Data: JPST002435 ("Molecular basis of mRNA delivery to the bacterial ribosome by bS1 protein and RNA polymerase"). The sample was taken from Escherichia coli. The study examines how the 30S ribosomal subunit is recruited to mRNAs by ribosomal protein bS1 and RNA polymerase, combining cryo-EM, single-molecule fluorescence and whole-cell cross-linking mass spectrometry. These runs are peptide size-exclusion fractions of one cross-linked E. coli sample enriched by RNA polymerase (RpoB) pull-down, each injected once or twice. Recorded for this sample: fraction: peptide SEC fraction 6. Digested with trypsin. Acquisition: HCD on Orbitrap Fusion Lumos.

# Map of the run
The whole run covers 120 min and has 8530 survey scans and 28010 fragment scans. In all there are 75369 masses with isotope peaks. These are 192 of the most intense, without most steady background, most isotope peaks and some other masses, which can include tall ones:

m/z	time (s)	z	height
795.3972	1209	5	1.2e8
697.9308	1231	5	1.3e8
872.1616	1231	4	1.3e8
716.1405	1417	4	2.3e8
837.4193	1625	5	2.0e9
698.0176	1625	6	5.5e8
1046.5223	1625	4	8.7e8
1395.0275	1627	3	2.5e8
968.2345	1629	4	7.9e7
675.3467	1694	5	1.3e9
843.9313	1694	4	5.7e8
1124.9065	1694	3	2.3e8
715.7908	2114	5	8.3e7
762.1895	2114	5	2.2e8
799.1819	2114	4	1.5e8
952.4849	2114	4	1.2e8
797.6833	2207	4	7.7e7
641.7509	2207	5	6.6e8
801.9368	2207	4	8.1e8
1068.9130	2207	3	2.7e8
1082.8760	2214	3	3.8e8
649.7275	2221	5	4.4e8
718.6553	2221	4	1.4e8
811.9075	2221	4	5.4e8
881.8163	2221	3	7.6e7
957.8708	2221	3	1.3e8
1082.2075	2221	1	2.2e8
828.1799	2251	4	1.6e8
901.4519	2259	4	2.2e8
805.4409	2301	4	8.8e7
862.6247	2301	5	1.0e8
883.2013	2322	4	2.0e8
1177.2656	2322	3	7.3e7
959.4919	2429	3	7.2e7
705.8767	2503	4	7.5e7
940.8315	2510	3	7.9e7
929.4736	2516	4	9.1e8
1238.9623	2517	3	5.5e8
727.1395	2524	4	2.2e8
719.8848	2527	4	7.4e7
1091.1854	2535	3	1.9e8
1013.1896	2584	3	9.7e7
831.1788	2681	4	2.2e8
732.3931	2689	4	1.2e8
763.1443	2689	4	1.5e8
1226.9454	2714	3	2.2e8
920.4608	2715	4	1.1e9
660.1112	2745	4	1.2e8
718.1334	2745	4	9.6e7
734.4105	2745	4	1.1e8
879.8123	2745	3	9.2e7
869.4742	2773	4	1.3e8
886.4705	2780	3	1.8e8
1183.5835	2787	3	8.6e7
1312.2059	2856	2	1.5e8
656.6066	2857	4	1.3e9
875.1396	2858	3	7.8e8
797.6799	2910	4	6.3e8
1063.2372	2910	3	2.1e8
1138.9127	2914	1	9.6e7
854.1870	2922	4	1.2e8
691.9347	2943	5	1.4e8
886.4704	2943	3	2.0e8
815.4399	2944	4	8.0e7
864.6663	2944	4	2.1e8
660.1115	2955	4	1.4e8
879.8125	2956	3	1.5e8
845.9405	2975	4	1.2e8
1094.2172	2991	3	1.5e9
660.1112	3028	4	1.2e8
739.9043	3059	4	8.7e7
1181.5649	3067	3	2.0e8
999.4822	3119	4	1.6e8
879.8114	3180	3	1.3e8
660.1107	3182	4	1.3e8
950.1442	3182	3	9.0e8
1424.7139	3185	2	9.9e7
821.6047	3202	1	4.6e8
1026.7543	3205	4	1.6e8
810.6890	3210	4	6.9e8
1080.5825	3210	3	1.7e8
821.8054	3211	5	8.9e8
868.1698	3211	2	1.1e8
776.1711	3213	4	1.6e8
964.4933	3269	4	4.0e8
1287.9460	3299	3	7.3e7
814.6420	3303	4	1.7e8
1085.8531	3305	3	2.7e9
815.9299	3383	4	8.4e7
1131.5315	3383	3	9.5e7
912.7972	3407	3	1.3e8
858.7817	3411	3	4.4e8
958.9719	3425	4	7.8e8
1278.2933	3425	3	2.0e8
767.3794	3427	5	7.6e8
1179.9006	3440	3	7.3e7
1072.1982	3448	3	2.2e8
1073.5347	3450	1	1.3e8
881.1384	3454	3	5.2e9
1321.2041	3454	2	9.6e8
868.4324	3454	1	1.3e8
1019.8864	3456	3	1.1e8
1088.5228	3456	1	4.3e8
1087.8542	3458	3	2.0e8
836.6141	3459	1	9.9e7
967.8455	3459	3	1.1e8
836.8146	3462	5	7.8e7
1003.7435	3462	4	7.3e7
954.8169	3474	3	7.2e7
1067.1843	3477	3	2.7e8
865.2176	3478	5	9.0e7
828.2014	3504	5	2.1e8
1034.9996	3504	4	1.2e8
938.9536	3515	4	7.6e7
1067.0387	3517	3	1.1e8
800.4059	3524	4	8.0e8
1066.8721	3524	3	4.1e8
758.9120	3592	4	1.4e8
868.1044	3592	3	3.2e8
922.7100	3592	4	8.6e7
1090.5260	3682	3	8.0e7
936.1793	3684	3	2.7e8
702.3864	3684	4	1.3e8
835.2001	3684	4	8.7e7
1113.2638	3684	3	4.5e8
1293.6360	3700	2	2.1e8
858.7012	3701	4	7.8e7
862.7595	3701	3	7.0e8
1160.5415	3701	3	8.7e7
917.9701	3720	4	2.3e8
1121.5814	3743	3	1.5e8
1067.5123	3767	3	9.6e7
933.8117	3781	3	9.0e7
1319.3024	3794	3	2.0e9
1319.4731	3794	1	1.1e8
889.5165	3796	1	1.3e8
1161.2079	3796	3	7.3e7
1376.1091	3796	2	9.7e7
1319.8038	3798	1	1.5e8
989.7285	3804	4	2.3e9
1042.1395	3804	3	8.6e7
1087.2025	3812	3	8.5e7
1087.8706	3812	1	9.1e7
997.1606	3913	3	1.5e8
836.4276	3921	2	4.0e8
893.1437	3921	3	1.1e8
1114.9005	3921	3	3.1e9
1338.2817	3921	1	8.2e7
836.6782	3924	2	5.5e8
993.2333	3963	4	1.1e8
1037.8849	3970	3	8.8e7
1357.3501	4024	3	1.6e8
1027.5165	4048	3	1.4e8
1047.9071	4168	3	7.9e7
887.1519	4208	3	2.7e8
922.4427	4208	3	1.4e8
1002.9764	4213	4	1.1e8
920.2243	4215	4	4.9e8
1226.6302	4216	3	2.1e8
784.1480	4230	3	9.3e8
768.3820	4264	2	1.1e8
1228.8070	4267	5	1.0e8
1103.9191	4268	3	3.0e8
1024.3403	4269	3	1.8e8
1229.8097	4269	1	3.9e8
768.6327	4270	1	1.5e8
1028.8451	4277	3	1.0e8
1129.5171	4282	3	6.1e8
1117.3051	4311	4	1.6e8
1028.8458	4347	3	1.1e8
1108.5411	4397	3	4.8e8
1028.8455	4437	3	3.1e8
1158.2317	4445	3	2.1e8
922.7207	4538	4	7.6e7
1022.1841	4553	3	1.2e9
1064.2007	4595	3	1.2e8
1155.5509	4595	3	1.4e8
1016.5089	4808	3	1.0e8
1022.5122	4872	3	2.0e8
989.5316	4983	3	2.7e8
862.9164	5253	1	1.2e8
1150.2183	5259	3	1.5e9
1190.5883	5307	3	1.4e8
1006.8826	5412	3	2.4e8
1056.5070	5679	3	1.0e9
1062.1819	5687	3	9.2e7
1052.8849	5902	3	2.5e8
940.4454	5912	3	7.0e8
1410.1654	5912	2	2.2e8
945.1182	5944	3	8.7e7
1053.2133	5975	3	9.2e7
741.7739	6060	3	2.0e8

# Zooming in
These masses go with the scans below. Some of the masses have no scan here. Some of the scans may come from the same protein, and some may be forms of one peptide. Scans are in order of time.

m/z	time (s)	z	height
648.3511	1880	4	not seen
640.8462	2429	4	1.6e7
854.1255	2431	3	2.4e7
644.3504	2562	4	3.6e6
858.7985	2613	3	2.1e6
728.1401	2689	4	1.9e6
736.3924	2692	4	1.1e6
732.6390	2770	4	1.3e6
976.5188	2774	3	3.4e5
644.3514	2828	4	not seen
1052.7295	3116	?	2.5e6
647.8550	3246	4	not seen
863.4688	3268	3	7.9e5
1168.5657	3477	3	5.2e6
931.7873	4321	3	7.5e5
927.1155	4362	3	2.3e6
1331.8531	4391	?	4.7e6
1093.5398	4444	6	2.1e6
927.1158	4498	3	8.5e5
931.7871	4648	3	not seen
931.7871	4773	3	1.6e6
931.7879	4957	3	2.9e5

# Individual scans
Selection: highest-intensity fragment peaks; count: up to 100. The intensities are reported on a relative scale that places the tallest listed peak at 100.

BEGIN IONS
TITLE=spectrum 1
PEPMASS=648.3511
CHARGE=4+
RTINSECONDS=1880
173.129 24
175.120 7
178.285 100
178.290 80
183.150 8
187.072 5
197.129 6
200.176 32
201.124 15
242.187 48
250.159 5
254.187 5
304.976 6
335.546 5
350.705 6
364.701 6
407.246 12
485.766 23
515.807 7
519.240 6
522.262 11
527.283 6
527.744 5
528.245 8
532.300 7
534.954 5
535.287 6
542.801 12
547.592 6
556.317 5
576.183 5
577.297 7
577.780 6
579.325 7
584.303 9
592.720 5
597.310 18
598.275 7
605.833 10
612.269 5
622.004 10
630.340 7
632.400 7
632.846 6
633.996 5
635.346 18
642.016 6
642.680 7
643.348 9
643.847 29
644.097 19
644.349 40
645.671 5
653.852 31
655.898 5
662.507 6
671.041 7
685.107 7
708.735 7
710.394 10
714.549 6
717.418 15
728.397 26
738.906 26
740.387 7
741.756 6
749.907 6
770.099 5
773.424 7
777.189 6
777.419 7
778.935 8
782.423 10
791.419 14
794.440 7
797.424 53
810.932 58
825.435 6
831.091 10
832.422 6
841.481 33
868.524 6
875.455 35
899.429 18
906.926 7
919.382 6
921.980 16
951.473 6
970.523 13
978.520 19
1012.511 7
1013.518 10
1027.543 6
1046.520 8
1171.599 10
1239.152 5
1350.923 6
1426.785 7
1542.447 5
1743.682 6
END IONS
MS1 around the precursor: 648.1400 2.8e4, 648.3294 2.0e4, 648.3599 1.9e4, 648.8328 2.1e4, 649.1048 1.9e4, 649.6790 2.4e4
Assignment: unknown

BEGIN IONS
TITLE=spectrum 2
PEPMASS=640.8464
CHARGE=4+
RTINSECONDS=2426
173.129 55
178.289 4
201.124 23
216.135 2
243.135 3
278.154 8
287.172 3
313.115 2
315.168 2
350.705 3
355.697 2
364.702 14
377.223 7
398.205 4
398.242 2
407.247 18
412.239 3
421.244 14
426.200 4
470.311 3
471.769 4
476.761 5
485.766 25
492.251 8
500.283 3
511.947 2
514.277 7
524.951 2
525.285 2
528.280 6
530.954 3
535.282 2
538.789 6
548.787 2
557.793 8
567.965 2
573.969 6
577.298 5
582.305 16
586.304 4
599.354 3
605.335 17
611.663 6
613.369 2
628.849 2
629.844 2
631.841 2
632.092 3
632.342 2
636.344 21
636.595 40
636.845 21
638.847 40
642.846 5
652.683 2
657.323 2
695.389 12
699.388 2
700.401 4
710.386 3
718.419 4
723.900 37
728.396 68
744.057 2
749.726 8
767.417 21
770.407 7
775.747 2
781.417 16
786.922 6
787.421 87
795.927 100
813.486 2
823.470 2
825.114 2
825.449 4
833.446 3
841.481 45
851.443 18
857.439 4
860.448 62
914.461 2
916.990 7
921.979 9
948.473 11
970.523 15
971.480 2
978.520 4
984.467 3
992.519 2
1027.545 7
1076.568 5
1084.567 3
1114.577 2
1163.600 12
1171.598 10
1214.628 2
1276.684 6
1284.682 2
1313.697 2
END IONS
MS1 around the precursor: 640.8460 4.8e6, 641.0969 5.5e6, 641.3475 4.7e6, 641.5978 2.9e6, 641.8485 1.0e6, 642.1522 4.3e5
Assignment: SLLREEIEGSGILSKDDIIDVMK [99%]
From: DNA-directed RNA polymerase subunit beta (rpoB, P0A8V4)
Ion assignments: 795.927: y15^2, 787.421: y21^3, 728.396: b6, 860.448: y16^2, 173.129: a2, 841.481: b7, 638.847: y11^2, 636.595: precursor-17^4, 723.900: y13^2, 485.766: b8^2, 201.124: b2, 636.845: precursor-17^4 iso1, 767.417: y14^2, 636.344: precursor-18^4, 851.443: y16-18^2, 605.335: y5, 582.305: y10^2, 970.523: b8, 364.702: b6^2, 421.244: b7^2, 1163.600: y10, 695.389: y12^2, 948.473: y8, 1171.598: b11, 921.979: b17^2, 492.251: y4, 749.726: y20^3, 278.154: y2, 557.793: b10^2, 377.223: y3, 1027.545: b9, 514.277: b9^2, 916.990: y17^2, 573.969: y16^3, 528.280: int LREE, 1276.684: y11, 611.663: y17^3, 538.789: y9^2, 786.922: y15-18^2, 642.846: b12^2, 577.298: b11-18^2, 476.761: b8-18^2, 1076.568: y9, 718.419: y6, 978.520: b18^2, 825.449: y22^3 iso1, 586.304: b11^2, 700.401: a6, 833.446: y7, 350.705: y6-18^2, 243.135: int EI, 710.386: b6-18, 599.354: b5, 470.311: b4, 412.239: b7-18^2, 530.954: y15^3, 548.787: b10-18^2, 315.168: int GSGI, 511.947: y14^3, 823.470: b7-18, 216.135: int SK, 1284.682: b12, 652.683: b18^3, 1114.577: b10, 629.844: y11-18^2, 355.697: b6-18^2, 825.114: y22^3, 699.388: b13^2, 813.486: a7

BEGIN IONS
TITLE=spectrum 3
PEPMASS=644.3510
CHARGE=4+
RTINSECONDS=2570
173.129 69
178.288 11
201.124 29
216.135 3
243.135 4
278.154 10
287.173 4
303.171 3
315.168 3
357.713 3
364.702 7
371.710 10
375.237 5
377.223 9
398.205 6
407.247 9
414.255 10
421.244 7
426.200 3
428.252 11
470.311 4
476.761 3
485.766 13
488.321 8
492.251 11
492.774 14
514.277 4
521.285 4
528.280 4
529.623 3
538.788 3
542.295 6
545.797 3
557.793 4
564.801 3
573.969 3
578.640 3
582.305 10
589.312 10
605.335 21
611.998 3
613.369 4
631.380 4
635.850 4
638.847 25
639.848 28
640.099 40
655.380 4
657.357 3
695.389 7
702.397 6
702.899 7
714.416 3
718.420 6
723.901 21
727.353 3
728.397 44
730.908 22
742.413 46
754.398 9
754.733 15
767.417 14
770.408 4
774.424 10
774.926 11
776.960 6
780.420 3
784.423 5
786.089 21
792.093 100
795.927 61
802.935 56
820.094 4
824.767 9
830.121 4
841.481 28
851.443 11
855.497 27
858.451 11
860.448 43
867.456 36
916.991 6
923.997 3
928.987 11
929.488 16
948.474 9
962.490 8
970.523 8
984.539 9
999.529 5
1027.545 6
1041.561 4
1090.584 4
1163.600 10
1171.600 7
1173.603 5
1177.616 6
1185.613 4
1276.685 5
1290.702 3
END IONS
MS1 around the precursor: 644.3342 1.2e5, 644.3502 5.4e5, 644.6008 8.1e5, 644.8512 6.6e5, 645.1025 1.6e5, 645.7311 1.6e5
Relative to scan 2, this peptide measures about 14.02 Da heavier. The peaks in common include that scan's y11^2, y12^2, y13^2, y14^2, y15^2, y16^2, y16^3 and y17^2. Shifted by that mass, divided by the ion's charge: that scan's b5 to 613.369, b6 to 742.413, b6^2 to 371.710, b7 to 855.497, b7^2 to 428.252.
Assignment: SLLRE[+14.0157]EIEGSGILSKDDIIDVMK [70%] or SLLREE[+14.0157]IEGSGILSKDDIIDVMK [5%] or SLLREEIE[+14.0157]GSGILSKDDIIDVMK [5%] or none of these [20%]
These differ only in where the modification sits.
From: DNA-directed RNA polymerase subunit beta (rpoB, P0A8V4)
Ion assignments (best match): 792.093: y21^3, 173.129: a2, 795.927: y15^2, 742.413: b6, 860.448: y16^2, 640.099: precursor-17^4, 201.124: b2, 639.848: precursor-18^4, 855.497: b7, 638.847: y11^2, 723.901: y13^2, 605.335: y5, 929.488: b17^2 iso1, 754.733: y20^3 iso1, 492.774: b8^2, 767.417: y14^2, 851.443: y16-18^2, 928.987: b17^2, 492.251: y4, 428.252: b7^2, 278.154: y2, 582.305: y10^2, 371.710: b6^2, 1163.600: y10, 377.223: y3, 984.539: b8, 948.474: y8, 754.398: y20^3, 695.389: y12^2, 542.295: int LRE[+14.0157]E, 718.420: y6, 916.991: y17^2, 1276.685: y11, 1041.561: b9, 470.311: b4, 1185.613: b11, 243.135: int EI, 521.285: b9^2, 613.369: b5, 1090.584: b20-18^2, 564.801: b10^2, 315.168: int GSGI, 538.788: y9^2, 303.171: y5^2, 216.135: int SK, 714.416: a6, 657.357: b18^3, 573.969: y16^3

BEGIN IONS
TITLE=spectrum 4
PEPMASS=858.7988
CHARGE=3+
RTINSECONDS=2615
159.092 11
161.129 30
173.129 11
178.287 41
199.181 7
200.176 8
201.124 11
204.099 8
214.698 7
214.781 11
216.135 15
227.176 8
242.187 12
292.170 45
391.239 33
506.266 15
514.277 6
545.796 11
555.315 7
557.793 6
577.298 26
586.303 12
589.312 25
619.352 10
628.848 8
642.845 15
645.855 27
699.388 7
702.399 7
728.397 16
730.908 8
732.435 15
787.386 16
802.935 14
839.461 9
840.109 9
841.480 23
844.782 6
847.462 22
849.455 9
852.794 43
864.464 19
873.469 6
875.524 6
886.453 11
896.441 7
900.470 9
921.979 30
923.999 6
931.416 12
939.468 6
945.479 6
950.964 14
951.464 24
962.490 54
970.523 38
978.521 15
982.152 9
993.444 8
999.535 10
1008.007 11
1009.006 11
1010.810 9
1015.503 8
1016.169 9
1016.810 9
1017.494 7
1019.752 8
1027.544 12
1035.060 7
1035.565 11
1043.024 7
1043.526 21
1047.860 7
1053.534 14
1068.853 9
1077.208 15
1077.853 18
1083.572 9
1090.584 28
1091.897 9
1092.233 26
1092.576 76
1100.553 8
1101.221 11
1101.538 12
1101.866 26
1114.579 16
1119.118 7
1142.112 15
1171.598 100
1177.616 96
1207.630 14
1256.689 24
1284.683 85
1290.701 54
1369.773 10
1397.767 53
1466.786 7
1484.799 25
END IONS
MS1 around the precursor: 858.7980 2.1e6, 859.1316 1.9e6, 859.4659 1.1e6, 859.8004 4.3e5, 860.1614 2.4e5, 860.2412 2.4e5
Assignment: no peptide assigned

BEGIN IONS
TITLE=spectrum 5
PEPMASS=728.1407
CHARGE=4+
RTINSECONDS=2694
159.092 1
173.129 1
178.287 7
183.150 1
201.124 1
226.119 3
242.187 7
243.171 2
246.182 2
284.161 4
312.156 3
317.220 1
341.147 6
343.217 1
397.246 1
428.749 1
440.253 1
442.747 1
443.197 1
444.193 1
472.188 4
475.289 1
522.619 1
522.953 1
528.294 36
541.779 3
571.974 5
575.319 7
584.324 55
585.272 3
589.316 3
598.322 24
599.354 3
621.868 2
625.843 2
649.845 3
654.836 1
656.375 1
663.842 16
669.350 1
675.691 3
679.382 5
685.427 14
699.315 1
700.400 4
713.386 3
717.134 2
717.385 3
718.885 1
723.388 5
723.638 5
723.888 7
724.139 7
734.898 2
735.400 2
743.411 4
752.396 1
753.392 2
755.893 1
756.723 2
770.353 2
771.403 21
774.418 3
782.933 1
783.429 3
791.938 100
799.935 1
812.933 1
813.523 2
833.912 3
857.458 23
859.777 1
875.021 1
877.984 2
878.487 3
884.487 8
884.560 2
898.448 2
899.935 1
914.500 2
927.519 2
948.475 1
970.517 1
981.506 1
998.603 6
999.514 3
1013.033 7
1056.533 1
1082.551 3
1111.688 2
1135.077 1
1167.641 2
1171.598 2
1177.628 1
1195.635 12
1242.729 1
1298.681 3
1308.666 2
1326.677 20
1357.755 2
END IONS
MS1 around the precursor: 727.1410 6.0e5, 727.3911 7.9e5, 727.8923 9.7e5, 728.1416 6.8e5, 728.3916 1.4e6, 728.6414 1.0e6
Assignment: no confident match

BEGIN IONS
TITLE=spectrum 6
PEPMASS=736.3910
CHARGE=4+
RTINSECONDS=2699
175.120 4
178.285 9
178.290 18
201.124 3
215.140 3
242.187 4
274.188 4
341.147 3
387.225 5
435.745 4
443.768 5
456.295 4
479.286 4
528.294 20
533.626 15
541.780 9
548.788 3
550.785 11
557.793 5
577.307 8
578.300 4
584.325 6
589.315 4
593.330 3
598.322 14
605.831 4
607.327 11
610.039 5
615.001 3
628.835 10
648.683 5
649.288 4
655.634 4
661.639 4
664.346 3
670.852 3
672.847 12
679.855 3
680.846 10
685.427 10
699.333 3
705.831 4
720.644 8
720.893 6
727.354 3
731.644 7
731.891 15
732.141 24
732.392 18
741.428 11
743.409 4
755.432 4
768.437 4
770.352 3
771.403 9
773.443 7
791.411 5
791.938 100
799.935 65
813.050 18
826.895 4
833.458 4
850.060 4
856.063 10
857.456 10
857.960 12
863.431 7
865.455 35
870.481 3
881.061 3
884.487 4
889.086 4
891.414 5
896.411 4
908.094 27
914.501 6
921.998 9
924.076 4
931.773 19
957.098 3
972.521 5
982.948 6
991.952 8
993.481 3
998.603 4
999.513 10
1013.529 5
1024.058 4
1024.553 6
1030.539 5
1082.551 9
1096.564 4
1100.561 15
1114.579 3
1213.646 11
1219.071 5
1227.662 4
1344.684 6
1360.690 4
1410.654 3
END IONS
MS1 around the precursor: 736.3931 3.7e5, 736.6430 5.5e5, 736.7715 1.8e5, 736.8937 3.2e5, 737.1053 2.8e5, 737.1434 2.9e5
Assignment: ERLSLGDLDTLMPQDM[+15.9949]INAKPISAAVK [65%] or ERLSLGDLDTLM[+15.9949]PQDMINAKPISAAVK [25%]
These differ only in where the modification sits.
From: DNA-directed RNA polymerase subunit beta (rpoB, P0A8V4)
Ion assignments (best match): 799.935: y15^2, 865.455: y16^2, 732.141: precursor-17^4, 732.392: precursor-17^4 iso1, 1100.561: b10, 731.891: precursor-18^4, 533.626: y15^3, 598.322: b11-18^2, 672.847: b12^2, 607.327: b11^2, 1213.646: b11, 550.785: b10^2, 685.427: y7, 999.513: b9, 541.780: b10-18^2, 1082.551: b10-18, 771.403: b7, 921.998: y17^2, 577.307: y16^3, 1344.684: b12, 972.521: y18^2, 648.683: y18^3, 743.409: a7, 998.603: y10, 884.487: b8, 833.458: y16-64^2, 615.001: y17^3, 341.147: int PQD

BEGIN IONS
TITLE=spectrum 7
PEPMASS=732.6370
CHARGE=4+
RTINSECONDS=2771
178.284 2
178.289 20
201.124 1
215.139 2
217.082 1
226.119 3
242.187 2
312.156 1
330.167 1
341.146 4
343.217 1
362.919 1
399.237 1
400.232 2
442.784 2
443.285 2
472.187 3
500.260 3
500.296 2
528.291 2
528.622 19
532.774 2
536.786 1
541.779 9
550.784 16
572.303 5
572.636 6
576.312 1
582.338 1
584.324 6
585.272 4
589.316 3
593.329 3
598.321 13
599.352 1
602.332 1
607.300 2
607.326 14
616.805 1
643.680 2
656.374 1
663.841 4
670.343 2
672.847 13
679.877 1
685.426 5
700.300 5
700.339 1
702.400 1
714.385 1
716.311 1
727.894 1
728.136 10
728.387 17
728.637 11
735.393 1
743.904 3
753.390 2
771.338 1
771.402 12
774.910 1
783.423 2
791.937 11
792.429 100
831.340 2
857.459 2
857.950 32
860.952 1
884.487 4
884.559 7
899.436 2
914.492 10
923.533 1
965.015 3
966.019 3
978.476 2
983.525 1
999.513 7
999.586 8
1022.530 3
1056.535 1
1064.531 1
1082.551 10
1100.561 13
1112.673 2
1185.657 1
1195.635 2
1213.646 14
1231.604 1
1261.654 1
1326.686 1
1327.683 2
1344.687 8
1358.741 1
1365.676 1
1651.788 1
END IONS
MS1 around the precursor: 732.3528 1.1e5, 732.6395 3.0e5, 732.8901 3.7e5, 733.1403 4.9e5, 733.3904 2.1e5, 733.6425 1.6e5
Assignment: ERLSLGDLDTLMPQDMIN[+0.9840]AKPISAAVK [99%]
From: DNA-directed RNA polymerase subunit beta (rpoB, P0A8V4)
Ion assignments: 792.429: y15^2, 857.950: y16^2, 528.622: y15^3, 728.387: precursor-17^4, 550.784: b10^2, 607.326: b11^2, 1213.646: b11, 672.847: b12^2, 598.321: b11-18^2, 1100.561: b10, 771.402: b7, 728.637: precursor-17^4 iso1, 728.136: precursor-18^4, 1082.551: b10-18, 914.492: y17^2, 541.779: b10-18^2, 999.586: y10, 1344.687: b12, 884.559: y9, 999.513: b9, 572.636: y16^3 iso1, 685.426: y7, 572.303: y16^3, 700.300: int PQDMIN[+0.9840], 341.146: int PQD, 663.841: b12-18^2, 585.272: int PQDMI, 884.487: b8, 472.187: int MPQD, 965.015: y18^2, 1022.530: y19^2, 226.119: int PQ, 500.260: b9^2, 743.904: y14^2, 643.680: y18^3, 783.423: y15-18^2, 1195.635: b11-18, 753.390: b7-18, 1112.673: y11, 899.436: b16-18^2, 443.285: y9^2 iso1, 1327.683: b12-18 iso1, 215.139: int TL, 442.784: y9^2, 500.296: y10^2, 679.877: y13^2, 343.217: y7^2, 1185.657: a11, 330.167: int LDT, 1326.686: b12-18, 217.082: int DT, 735.393: y14-17^2, 656.374: b6, 1358.741: y13, 312.156: int LDT-18, 399.237: b3, 201.124: int LS, 599.352: b5

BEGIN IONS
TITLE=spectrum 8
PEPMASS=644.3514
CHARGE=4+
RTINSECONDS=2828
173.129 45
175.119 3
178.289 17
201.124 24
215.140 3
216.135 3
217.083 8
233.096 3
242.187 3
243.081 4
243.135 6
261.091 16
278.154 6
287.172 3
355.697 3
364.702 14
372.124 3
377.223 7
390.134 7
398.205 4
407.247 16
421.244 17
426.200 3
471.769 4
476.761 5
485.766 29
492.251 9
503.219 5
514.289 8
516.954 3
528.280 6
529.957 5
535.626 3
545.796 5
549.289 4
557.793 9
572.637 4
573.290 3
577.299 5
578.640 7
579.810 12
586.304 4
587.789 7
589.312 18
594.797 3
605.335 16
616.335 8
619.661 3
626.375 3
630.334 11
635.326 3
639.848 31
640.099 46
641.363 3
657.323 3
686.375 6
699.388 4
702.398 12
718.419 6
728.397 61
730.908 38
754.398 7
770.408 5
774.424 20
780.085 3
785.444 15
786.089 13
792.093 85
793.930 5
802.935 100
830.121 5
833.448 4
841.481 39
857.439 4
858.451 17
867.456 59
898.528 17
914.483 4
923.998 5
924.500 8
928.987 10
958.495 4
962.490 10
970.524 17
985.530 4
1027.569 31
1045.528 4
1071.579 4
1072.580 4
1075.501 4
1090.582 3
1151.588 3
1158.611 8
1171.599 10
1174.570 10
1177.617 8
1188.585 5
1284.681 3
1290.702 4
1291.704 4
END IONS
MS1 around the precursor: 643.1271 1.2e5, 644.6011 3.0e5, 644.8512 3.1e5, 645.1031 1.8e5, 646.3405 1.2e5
Assignment: no peptide assigned

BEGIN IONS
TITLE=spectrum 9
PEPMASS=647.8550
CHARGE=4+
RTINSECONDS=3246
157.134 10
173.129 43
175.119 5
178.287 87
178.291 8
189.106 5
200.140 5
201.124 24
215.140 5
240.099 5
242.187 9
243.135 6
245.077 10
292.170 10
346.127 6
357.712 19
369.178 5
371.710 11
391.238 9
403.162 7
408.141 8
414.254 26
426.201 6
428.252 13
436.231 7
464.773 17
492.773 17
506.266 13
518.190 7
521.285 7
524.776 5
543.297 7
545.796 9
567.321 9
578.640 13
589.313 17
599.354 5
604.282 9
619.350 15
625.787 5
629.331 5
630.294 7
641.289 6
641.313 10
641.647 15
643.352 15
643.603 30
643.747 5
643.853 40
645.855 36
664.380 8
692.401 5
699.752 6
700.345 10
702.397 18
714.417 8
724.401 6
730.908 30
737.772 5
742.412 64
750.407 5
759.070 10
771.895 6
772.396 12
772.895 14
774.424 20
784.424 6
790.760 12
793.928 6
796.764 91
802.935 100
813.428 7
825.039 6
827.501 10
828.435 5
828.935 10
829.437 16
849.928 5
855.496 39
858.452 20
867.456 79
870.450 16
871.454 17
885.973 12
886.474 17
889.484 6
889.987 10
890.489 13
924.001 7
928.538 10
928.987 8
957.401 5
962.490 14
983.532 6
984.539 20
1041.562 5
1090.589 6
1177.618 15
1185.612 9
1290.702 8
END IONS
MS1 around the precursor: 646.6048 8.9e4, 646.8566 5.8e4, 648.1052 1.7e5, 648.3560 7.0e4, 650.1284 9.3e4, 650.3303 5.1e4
Assignment: no confident match

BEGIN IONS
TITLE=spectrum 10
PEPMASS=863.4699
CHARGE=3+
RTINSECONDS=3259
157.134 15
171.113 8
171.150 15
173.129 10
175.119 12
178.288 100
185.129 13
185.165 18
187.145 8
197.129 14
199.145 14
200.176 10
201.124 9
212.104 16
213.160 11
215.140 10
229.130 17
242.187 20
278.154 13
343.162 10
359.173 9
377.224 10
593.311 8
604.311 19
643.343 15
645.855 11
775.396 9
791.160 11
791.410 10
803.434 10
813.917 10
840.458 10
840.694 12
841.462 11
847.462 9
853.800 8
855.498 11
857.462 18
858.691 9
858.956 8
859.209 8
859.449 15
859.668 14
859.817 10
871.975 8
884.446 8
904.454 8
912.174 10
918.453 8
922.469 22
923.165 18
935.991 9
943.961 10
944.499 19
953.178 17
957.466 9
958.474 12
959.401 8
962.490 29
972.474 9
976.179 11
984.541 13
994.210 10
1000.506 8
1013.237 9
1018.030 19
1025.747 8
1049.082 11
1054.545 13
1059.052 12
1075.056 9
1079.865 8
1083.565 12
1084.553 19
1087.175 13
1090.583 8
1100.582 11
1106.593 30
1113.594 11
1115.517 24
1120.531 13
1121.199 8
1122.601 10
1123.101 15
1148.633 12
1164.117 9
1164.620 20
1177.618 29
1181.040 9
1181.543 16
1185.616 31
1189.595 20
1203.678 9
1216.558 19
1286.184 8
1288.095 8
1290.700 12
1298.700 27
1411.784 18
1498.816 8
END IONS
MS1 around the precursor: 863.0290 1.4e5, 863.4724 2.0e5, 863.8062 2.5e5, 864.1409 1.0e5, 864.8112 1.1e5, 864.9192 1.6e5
Assignment: not identified

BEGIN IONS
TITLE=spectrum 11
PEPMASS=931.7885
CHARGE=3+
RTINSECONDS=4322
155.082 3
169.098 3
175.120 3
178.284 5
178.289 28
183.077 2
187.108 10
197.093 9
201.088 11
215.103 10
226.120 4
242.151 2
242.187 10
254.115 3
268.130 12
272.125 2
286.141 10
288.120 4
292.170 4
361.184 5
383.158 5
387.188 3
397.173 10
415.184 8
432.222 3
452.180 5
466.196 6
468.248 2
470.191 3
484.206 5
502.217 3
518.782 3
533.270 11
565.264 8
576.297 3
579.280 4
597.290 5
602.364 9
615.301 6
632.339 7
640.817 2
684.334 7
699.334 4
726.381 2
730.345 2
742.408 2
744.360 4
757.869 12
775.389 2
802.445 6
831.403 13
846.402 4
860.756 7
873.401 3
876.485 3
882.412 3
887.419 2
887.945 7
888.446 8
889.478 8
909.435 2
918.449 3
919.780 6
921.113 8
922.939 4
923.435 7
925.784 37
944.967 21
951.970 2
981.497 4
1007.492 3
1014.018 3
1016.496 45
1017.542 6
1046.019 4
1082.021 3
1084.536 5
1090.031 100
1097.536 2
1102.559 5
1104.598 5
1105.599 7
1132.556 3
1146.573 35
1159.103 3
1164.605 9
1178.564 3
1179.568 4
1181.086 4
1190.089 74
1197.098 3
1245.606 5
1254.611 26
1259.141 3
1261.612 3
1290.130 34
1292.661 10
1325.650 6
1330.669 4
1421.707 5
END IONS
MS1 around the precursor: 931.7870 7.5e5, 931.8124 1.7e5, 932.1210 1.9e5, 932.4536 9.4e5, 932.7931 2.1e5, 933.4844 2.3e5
Assignment: E[+14.0157]AAESLFE[+14.0157]NLFFSEDRYDLSAVGR [90%]
From: DNA-directed RNA polymerase subunit beta (rpoB, P0A8V4)
Ion assignments: 1090.031: y18^2, 1190.089: y20^2, 1016.496: y17^2, 925.784: precursor-18^3, 1146.573: y19^2, 1290.130: y22^2, 1254.611: y21^2, 944.967: y16^2, 831.403: y14^2, 757.869: y13^2, 268.130: b3-18, 201.088: int AE, 215.103: b2, 187.108: a2, 286.141: b3, 397.173: b4-18, 197.093: b2-18, 602.364: y6, 888.446: y15^2 iso1, 415.184: b4, 684.334: y12^2, 887.945: y15^2, 615.301: b6, 1325.650: y23^2, 597.290: b6-18, 1245.606: y21-18^2, 484.206: b5-18, 288.120: int AES, 744.360: b7-18, 1181.086: y20-18^2, 1007.492: y17-18^2, 175.120: y1, 387.188: a4, 518.782: y9^2, 432.222: y8-17^2, 502.217: b5, 254.115: int AAE-18, 1261.612: b11-18, 576.297: y10^2, 1132.556: b10, 887.419: b8-18, 183.077: int AE-18, 640.817: y11^2, 272.125: int AAE

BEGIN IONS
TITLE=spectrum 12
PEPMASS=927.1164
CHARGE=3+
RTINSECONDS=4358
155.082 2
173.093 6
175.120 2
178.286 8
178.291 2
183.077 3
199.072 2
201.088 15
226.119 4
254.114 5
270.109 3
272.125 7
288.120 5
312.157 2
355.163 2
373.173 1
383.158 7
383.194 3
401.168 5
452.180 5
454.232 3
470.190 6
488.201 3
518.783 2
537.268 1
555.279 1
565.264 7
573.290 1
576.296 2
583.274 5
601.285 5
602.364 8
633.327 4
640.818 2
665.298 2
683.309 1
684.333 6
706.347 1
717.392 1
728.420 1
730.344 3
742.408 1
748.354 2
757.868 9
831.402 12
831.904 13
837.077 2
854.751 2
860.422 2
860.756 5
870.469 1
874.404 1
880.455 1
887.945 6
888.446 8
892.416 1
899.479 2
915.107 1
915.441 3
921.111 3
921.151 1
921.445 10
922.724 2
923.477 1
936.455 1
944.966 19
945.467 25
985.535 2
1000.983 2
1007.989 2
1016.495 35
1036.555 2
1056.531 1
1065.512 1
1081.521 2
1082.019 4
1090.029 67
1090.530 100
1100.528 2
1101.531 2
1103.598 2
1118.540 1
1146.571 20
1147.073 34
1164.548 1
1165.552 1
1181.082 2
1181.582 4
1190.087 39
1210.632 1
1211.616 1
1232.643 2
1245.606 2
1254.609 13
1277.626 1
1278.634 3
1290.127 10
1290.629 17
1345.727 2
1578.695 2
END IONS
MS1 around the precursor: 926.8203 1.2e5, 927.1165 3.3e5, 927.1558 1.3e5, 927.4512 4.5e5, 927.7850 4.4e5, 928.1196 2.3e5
Relative to scan 11, the neutral mass is about 14.02 Da lighter. The peaks in common include scan 11's y15^2, y16^2, y17^2, y18^2, y19^2, y20^2, y21^2 and y22^2. Moved by the same mass: scan 11's b2 to 201.088, b3 to 272.125, b4 to 401.168, b5 to 488.201, b6 to 601.285.
Assignment: EAAESLFE[+14.0157]NLFFSEDRYDLSAVGR [90%]
From: DNA-directed RNA polymerase subunit beta (rpoB, P0A8V4)
Ion assignments: 1090.530: y18^2 iso1, 1090.029: y18^2, 1190.087: y20^2, 1016.495: y17^2, 1147.073: y19^2 iso1, 945.467: y16^2 iso1, 1146.571: y19^2, 944.966: y16^2, 1290.629: y22^2 iso1, 201.088: b2, 831.904: y14^2 iso1, 1254.609: y21^2, 831.402: y14^2, 921.445: precursor-17^3, 1290.127: y22^2, 757.868: y13^2, 602.364: y6, 888.446: y15^2 iso1, 272.125: b3, 383.158: b4-18, 470.190: b5-18, 684.333: y12^2, 173.093: a2, 887.945: y15^2, 583.274: b6-18, 401.168: b4, 254.114: b3-18, 288.120: int AES, 860.756: y22^3 iso1, 601.285: b6, 1181.582: y20-17^2, 1082.019: y18-17^2 iso1, 730.344: b7-18, 183.077: b2-18, 488.201: b5, 921.111: precursor-18^3, 270.109: int AES-18, 576.296: y10^2, 1036.555: y9, 1081.521: y18-17^2, 518.783: y9^2, 860.422: y22^3, 1245.606: y21-18^2, 748.354: b7, 640.818: y11^2, 1101.531: b10-18 iso1, 1100.528: b10-18, 1181.082: y20-18^2, 175.120: y1, 1007.989: y17-17^2, 373.173: a4, 573.290: a6, 880.455: y8, 1118.540: b10, 717.392: y7, 936.455: y16-17^2

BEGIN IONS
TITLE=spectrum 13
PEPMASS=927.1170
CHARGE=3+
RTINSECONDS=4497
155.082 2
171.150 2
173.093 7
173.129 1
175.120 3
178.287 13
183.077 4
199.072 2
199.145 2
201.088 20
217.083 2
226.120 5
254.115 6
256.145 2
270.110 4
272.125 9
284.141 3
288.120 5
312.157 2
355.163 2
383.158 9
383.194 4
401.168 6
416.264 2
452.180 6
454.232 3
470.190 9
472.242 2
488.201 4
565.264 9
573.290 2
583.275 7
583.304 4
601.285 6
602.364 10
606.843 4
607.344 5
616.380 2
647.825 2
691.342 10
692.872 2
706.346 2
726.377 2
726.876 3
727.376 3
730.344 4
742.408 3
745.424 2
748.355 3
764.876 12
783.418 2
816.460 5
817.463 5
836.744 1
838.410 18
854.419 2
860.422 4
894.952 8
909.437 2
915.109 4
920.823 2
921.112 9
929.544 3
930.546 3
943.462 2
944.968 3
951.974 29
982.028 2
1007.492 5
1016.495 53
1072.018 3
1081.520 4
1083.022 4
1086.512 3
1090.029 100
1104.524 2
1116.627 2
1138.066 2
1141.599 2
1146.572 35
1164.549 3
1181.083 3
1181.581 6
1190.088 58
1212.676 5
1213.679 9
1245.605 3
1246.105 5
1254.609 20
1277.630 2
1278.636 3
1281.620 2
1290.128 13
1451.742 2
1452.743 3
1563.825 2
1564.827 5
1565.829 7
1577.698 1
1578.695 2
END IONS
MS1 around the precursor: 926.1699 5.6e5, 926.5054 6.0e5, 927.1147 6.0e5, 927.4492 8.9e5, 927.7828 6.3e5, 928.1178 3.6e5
Assignment: unknown

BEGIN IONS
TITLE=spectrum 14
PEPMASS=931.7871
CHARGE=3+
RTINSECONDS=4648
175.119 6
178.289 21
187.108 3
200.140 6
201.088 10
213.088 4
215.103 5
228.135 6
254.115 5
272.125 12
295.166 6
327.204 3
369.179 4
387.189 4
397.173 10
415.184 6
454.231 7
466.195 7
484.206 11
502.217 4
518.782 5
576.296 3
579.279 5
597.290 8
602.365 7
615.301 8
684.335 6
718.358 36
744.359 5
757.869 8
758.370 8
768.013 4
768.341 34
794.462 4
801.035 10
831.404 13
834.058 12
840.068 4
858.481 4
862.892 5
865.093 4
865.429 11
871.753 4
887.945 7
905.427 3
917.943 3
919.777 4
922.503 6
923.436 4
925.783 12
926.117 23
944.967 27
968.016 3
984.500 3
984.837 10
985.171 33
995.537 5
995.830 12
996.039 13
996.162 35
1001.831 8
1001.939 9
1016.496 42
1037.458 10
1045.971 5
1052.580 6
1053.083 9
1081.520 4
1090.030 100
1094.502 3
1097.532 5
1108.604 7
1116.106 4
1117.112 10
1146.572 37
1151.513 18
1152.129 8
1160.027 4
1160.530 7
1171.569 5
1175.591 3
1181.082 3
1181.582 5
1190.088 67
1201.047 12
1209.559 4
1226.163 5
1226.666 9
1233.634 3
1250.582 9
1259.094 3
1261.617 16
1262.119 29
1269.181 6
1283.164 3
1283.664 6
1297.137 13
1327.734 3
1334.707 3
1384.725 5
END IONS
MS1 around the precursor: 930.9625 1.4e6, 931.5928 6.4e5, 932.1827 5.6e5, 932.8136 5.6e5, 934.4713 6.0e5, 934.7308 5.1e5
Same precursor as scan 11, but 5 min later. A modification may sit on another residue here, which would move the fragments between the two sites. Recurring here: that scan's y13^2, y14^2, y15^2, y16^2, y17^2, y18^2, y19^2 and y20^2.
Assignment: EAAE[+14.0157]SLFE[+14.0157]NLFFSEDRYDLSAVGR [90%]
From: DNA-directed RNA polymerase subunit beta (rpoB, P0A8V4)
Ion assignments: 1090.030: y18^2, 1190.088: y20^2, 1016.496: y17^2, 1146.572: y19^2, 1262.119: y21^2 iso1, 944.967: y16^2, 926.117: precursor-17^3, 1261.617: y21^2, 831.404: y14^2, 1297.137: y22^2, 272.125: b3, 925.783: precursor-18^3, 484.206: b5-18, 865.429: y22^3 iso1, 201.088: b2, 397.173: b4-18, 597.290: b6-18, 758.370: y13^2 iso1, 757.869: y13^2, 615.301: b6, 887.945: y15^2, 602.365: y6, 684.335: y12^2, 415.184: b4, 228.135: int NL, 175.119: y1, 200.140: int NL-28, 1181.582: y20-17^2, 254.115: b3-18, 518.782: y9^2, 215.103: int AE[+14.0157], 744.359: b7-18, 1081.520: y18-17^2, 387.189: a4, 502.217: b5, 865.093: y22^3, 576.296: y10^2, 187.108: int AE[+14.0157]-28, 905.427: b8, 1181.082: y20-18^2

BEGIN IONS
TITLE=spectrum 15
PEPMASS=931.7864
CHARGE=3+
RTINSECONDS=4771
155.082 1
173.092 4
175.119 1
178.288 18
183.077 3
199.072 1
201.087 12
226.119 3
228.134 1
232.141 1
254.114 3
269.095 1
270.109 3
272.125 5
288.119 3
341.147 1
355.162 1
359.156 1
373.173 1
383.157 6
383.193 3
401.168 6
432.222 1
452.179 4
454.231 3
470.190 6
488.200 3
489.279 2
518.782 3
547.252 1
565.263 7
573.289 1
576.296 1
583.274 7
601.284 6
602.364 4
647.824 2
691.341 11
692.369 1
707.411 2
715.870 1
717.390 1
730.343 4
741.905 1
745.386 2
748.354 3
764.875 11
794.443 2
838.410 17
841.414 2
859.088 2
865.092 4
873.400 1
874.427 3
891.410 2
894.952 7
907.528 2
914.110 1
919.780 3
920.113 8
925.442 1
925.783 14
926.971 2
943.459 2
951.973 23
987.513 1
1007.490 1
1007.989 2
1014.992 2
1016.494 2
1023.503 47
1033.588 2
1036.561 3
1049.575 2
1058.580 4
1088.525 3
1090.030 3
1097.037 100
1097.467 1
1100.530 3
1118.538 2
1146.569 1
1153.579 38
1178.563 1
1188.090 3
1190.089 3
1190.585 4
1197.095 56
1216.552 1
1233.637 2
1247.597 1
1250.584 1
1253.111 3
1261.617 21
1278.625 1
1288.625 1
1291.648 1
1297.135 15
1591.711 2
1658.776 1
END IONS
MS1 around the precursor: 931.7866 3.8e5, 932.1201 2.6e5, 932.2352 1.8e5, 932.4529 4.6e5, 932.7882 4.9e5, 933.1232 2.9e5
The same precursor as scan 14, but 2 min later. A modification may sit on another residue here, which would move the fragments between the two sites. Shared peaks include scan 14's b3, y1, y6, y9^2, y10^2, y21^2, y22^2 and y22^3.
Assignment: EAAESLFE[+14.0157]NLFFSE[+14.0157]DRYDLSAVGR [85%] or none of these [15%]
From: DNA-directed RNA polymerase subunit beta (rpoB, P0A8V4)
Ion assignments: 1097.037: y18^2, 1197.095: y20^2, 1023.503: y17^2, 1153.579: y19^2, 951.973: y16^2, 1261.617: y21^2, 838.410: y14^2, 1297.135: y22^2, 925.783: precursor-18^3, 201.087: b2, 691.341: y12^2, 764.875: y13^2, 894.952: y15^2, 583.274: b6-18, 401.168: b4, 383.157: b4-18, 470.190: b5-18, 601.284: b6, 272.125: b3, 173.092: a2, 865.092: y22^3, 730.343: b7-18, 602.364: y6, 518.782: y9^2, 254.114: b3-18, 488.200: b5, 288.119: int AES, 748.354: b7, 1253.111: y21-17^2, 1036.561: y9, 183.077: b2-18, 1188.090: y20-18^2, 1088.525: y18-17^2, 270.109: int AES-18, 1100.530: b10-18, 647.824: y11^2, 1014.992: y17-17^2, 841.414: y21^3, 891.410: b8, 943.459: y16-17^2, 489.279: y5, 1118.538: b10, 175.119: y1, 576.296: y10^2, 373.173: a4, 228.134: int NL, 1288.625: y22-17^2, 1247.597: b11-18, 432.222: y8-17^2, 717.390: y7, 873.400: b8-18, 359.156: int AAES, 1658.776: y14-17, 573.289: a6, 232.141: y2

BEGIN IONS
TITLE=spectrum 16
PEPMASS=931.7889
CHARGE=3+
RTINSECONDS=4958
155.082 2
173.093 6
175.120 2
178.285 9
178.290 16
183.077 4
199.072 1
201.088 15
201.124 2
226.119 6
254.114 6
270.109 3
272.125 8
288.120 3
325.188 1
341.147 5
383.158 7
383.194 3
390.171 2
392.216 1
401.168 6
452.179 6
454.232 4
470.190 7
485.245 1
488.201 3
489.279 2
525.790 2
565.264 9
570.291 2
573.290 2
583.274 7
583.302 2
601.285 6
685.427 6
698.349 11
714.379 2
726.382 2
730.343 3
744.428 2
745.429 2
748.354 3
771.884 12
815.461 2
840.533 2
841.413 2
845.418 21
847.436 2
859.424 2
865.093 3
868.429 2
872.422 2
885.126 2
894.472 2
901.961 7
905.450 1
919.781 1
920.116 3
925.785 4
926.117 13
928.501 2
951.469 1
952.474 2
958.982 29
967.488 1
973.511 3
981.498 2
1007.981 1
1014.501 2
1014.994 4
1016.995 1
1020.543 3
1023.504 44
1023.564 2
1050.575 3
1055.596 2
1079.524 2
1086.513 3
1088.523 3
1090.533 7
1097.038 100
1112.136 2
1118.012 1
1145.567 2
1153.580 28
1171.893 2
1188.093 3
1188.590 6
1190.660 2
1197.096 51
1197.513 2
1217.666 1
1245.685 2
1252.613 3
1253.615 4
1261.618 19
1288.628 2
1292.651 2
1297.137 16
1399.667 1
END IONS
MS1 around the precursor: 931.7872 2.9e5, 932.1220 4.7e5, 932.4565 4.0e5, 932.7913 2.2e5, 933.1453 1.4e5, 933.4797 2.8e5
Assignment: none found

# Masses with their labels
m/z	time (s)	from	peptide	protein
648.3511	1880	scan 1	no label	-
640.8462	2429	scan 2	SLLREEIEGSGILSKDDIIDVMK	rpoB
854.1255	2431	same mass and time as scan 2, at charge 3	SLLREEIEGSGILSKDDIIDVMK	rpoB
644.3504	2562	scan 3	SLLRE[+14.0157]EIEGSGILSKDDIIDVMK (site uncertain)	rpoB
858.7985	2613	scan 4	no label	-
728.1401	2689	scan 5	no label	-
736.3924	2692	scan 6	ERLSLGDLDTLMPQDM[+15.9949]INAKPISAAVK (site uncertain)	rpoB
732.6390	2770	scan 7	ERLSLGDLDTLMPQDMIN[+0.9840]AKPISAAVK	rpoB
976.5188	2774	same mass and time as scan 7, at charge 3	ERLSLGDLDTLMPQDMIN[+0.9840]AKPISAAVK	rpoB
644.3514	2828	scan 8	no label	-
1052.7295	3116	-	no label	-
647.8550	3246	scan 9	no label	-
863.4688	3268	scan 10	no label	-
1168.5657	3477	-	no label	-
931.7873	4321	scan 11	E[+14.0157]AAESLFE[+14.0157]NLFFSEDRYDLSAVGR	rpoB
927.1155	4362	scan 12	EAAESLFE[+14.0157]NLFFSEDRYDLSAVGR	rpoB
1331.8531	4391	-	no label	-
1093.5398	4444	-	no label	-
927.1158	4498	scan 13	no label	-
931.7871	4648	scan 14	EAAE[+14.0157]SLFE[+14.0157]NLFFSEDRYDLSAVGR	rpoB
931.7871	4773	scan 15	EAAESLFE[+14.0157]NLFFSE[+14.0157]DRYDLSAVGR	rpoB
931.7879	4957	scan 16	no label	-

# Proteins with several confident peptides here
- Scans 2, 3, 6, 7, 11, 12, 14 and 15: 3 peptides of DNA-directed RNA polymerase subunit beta (rpoB, P0A8V4). These scans cover residues 379-402, 408-430 and 477-503 of its 1342 residues.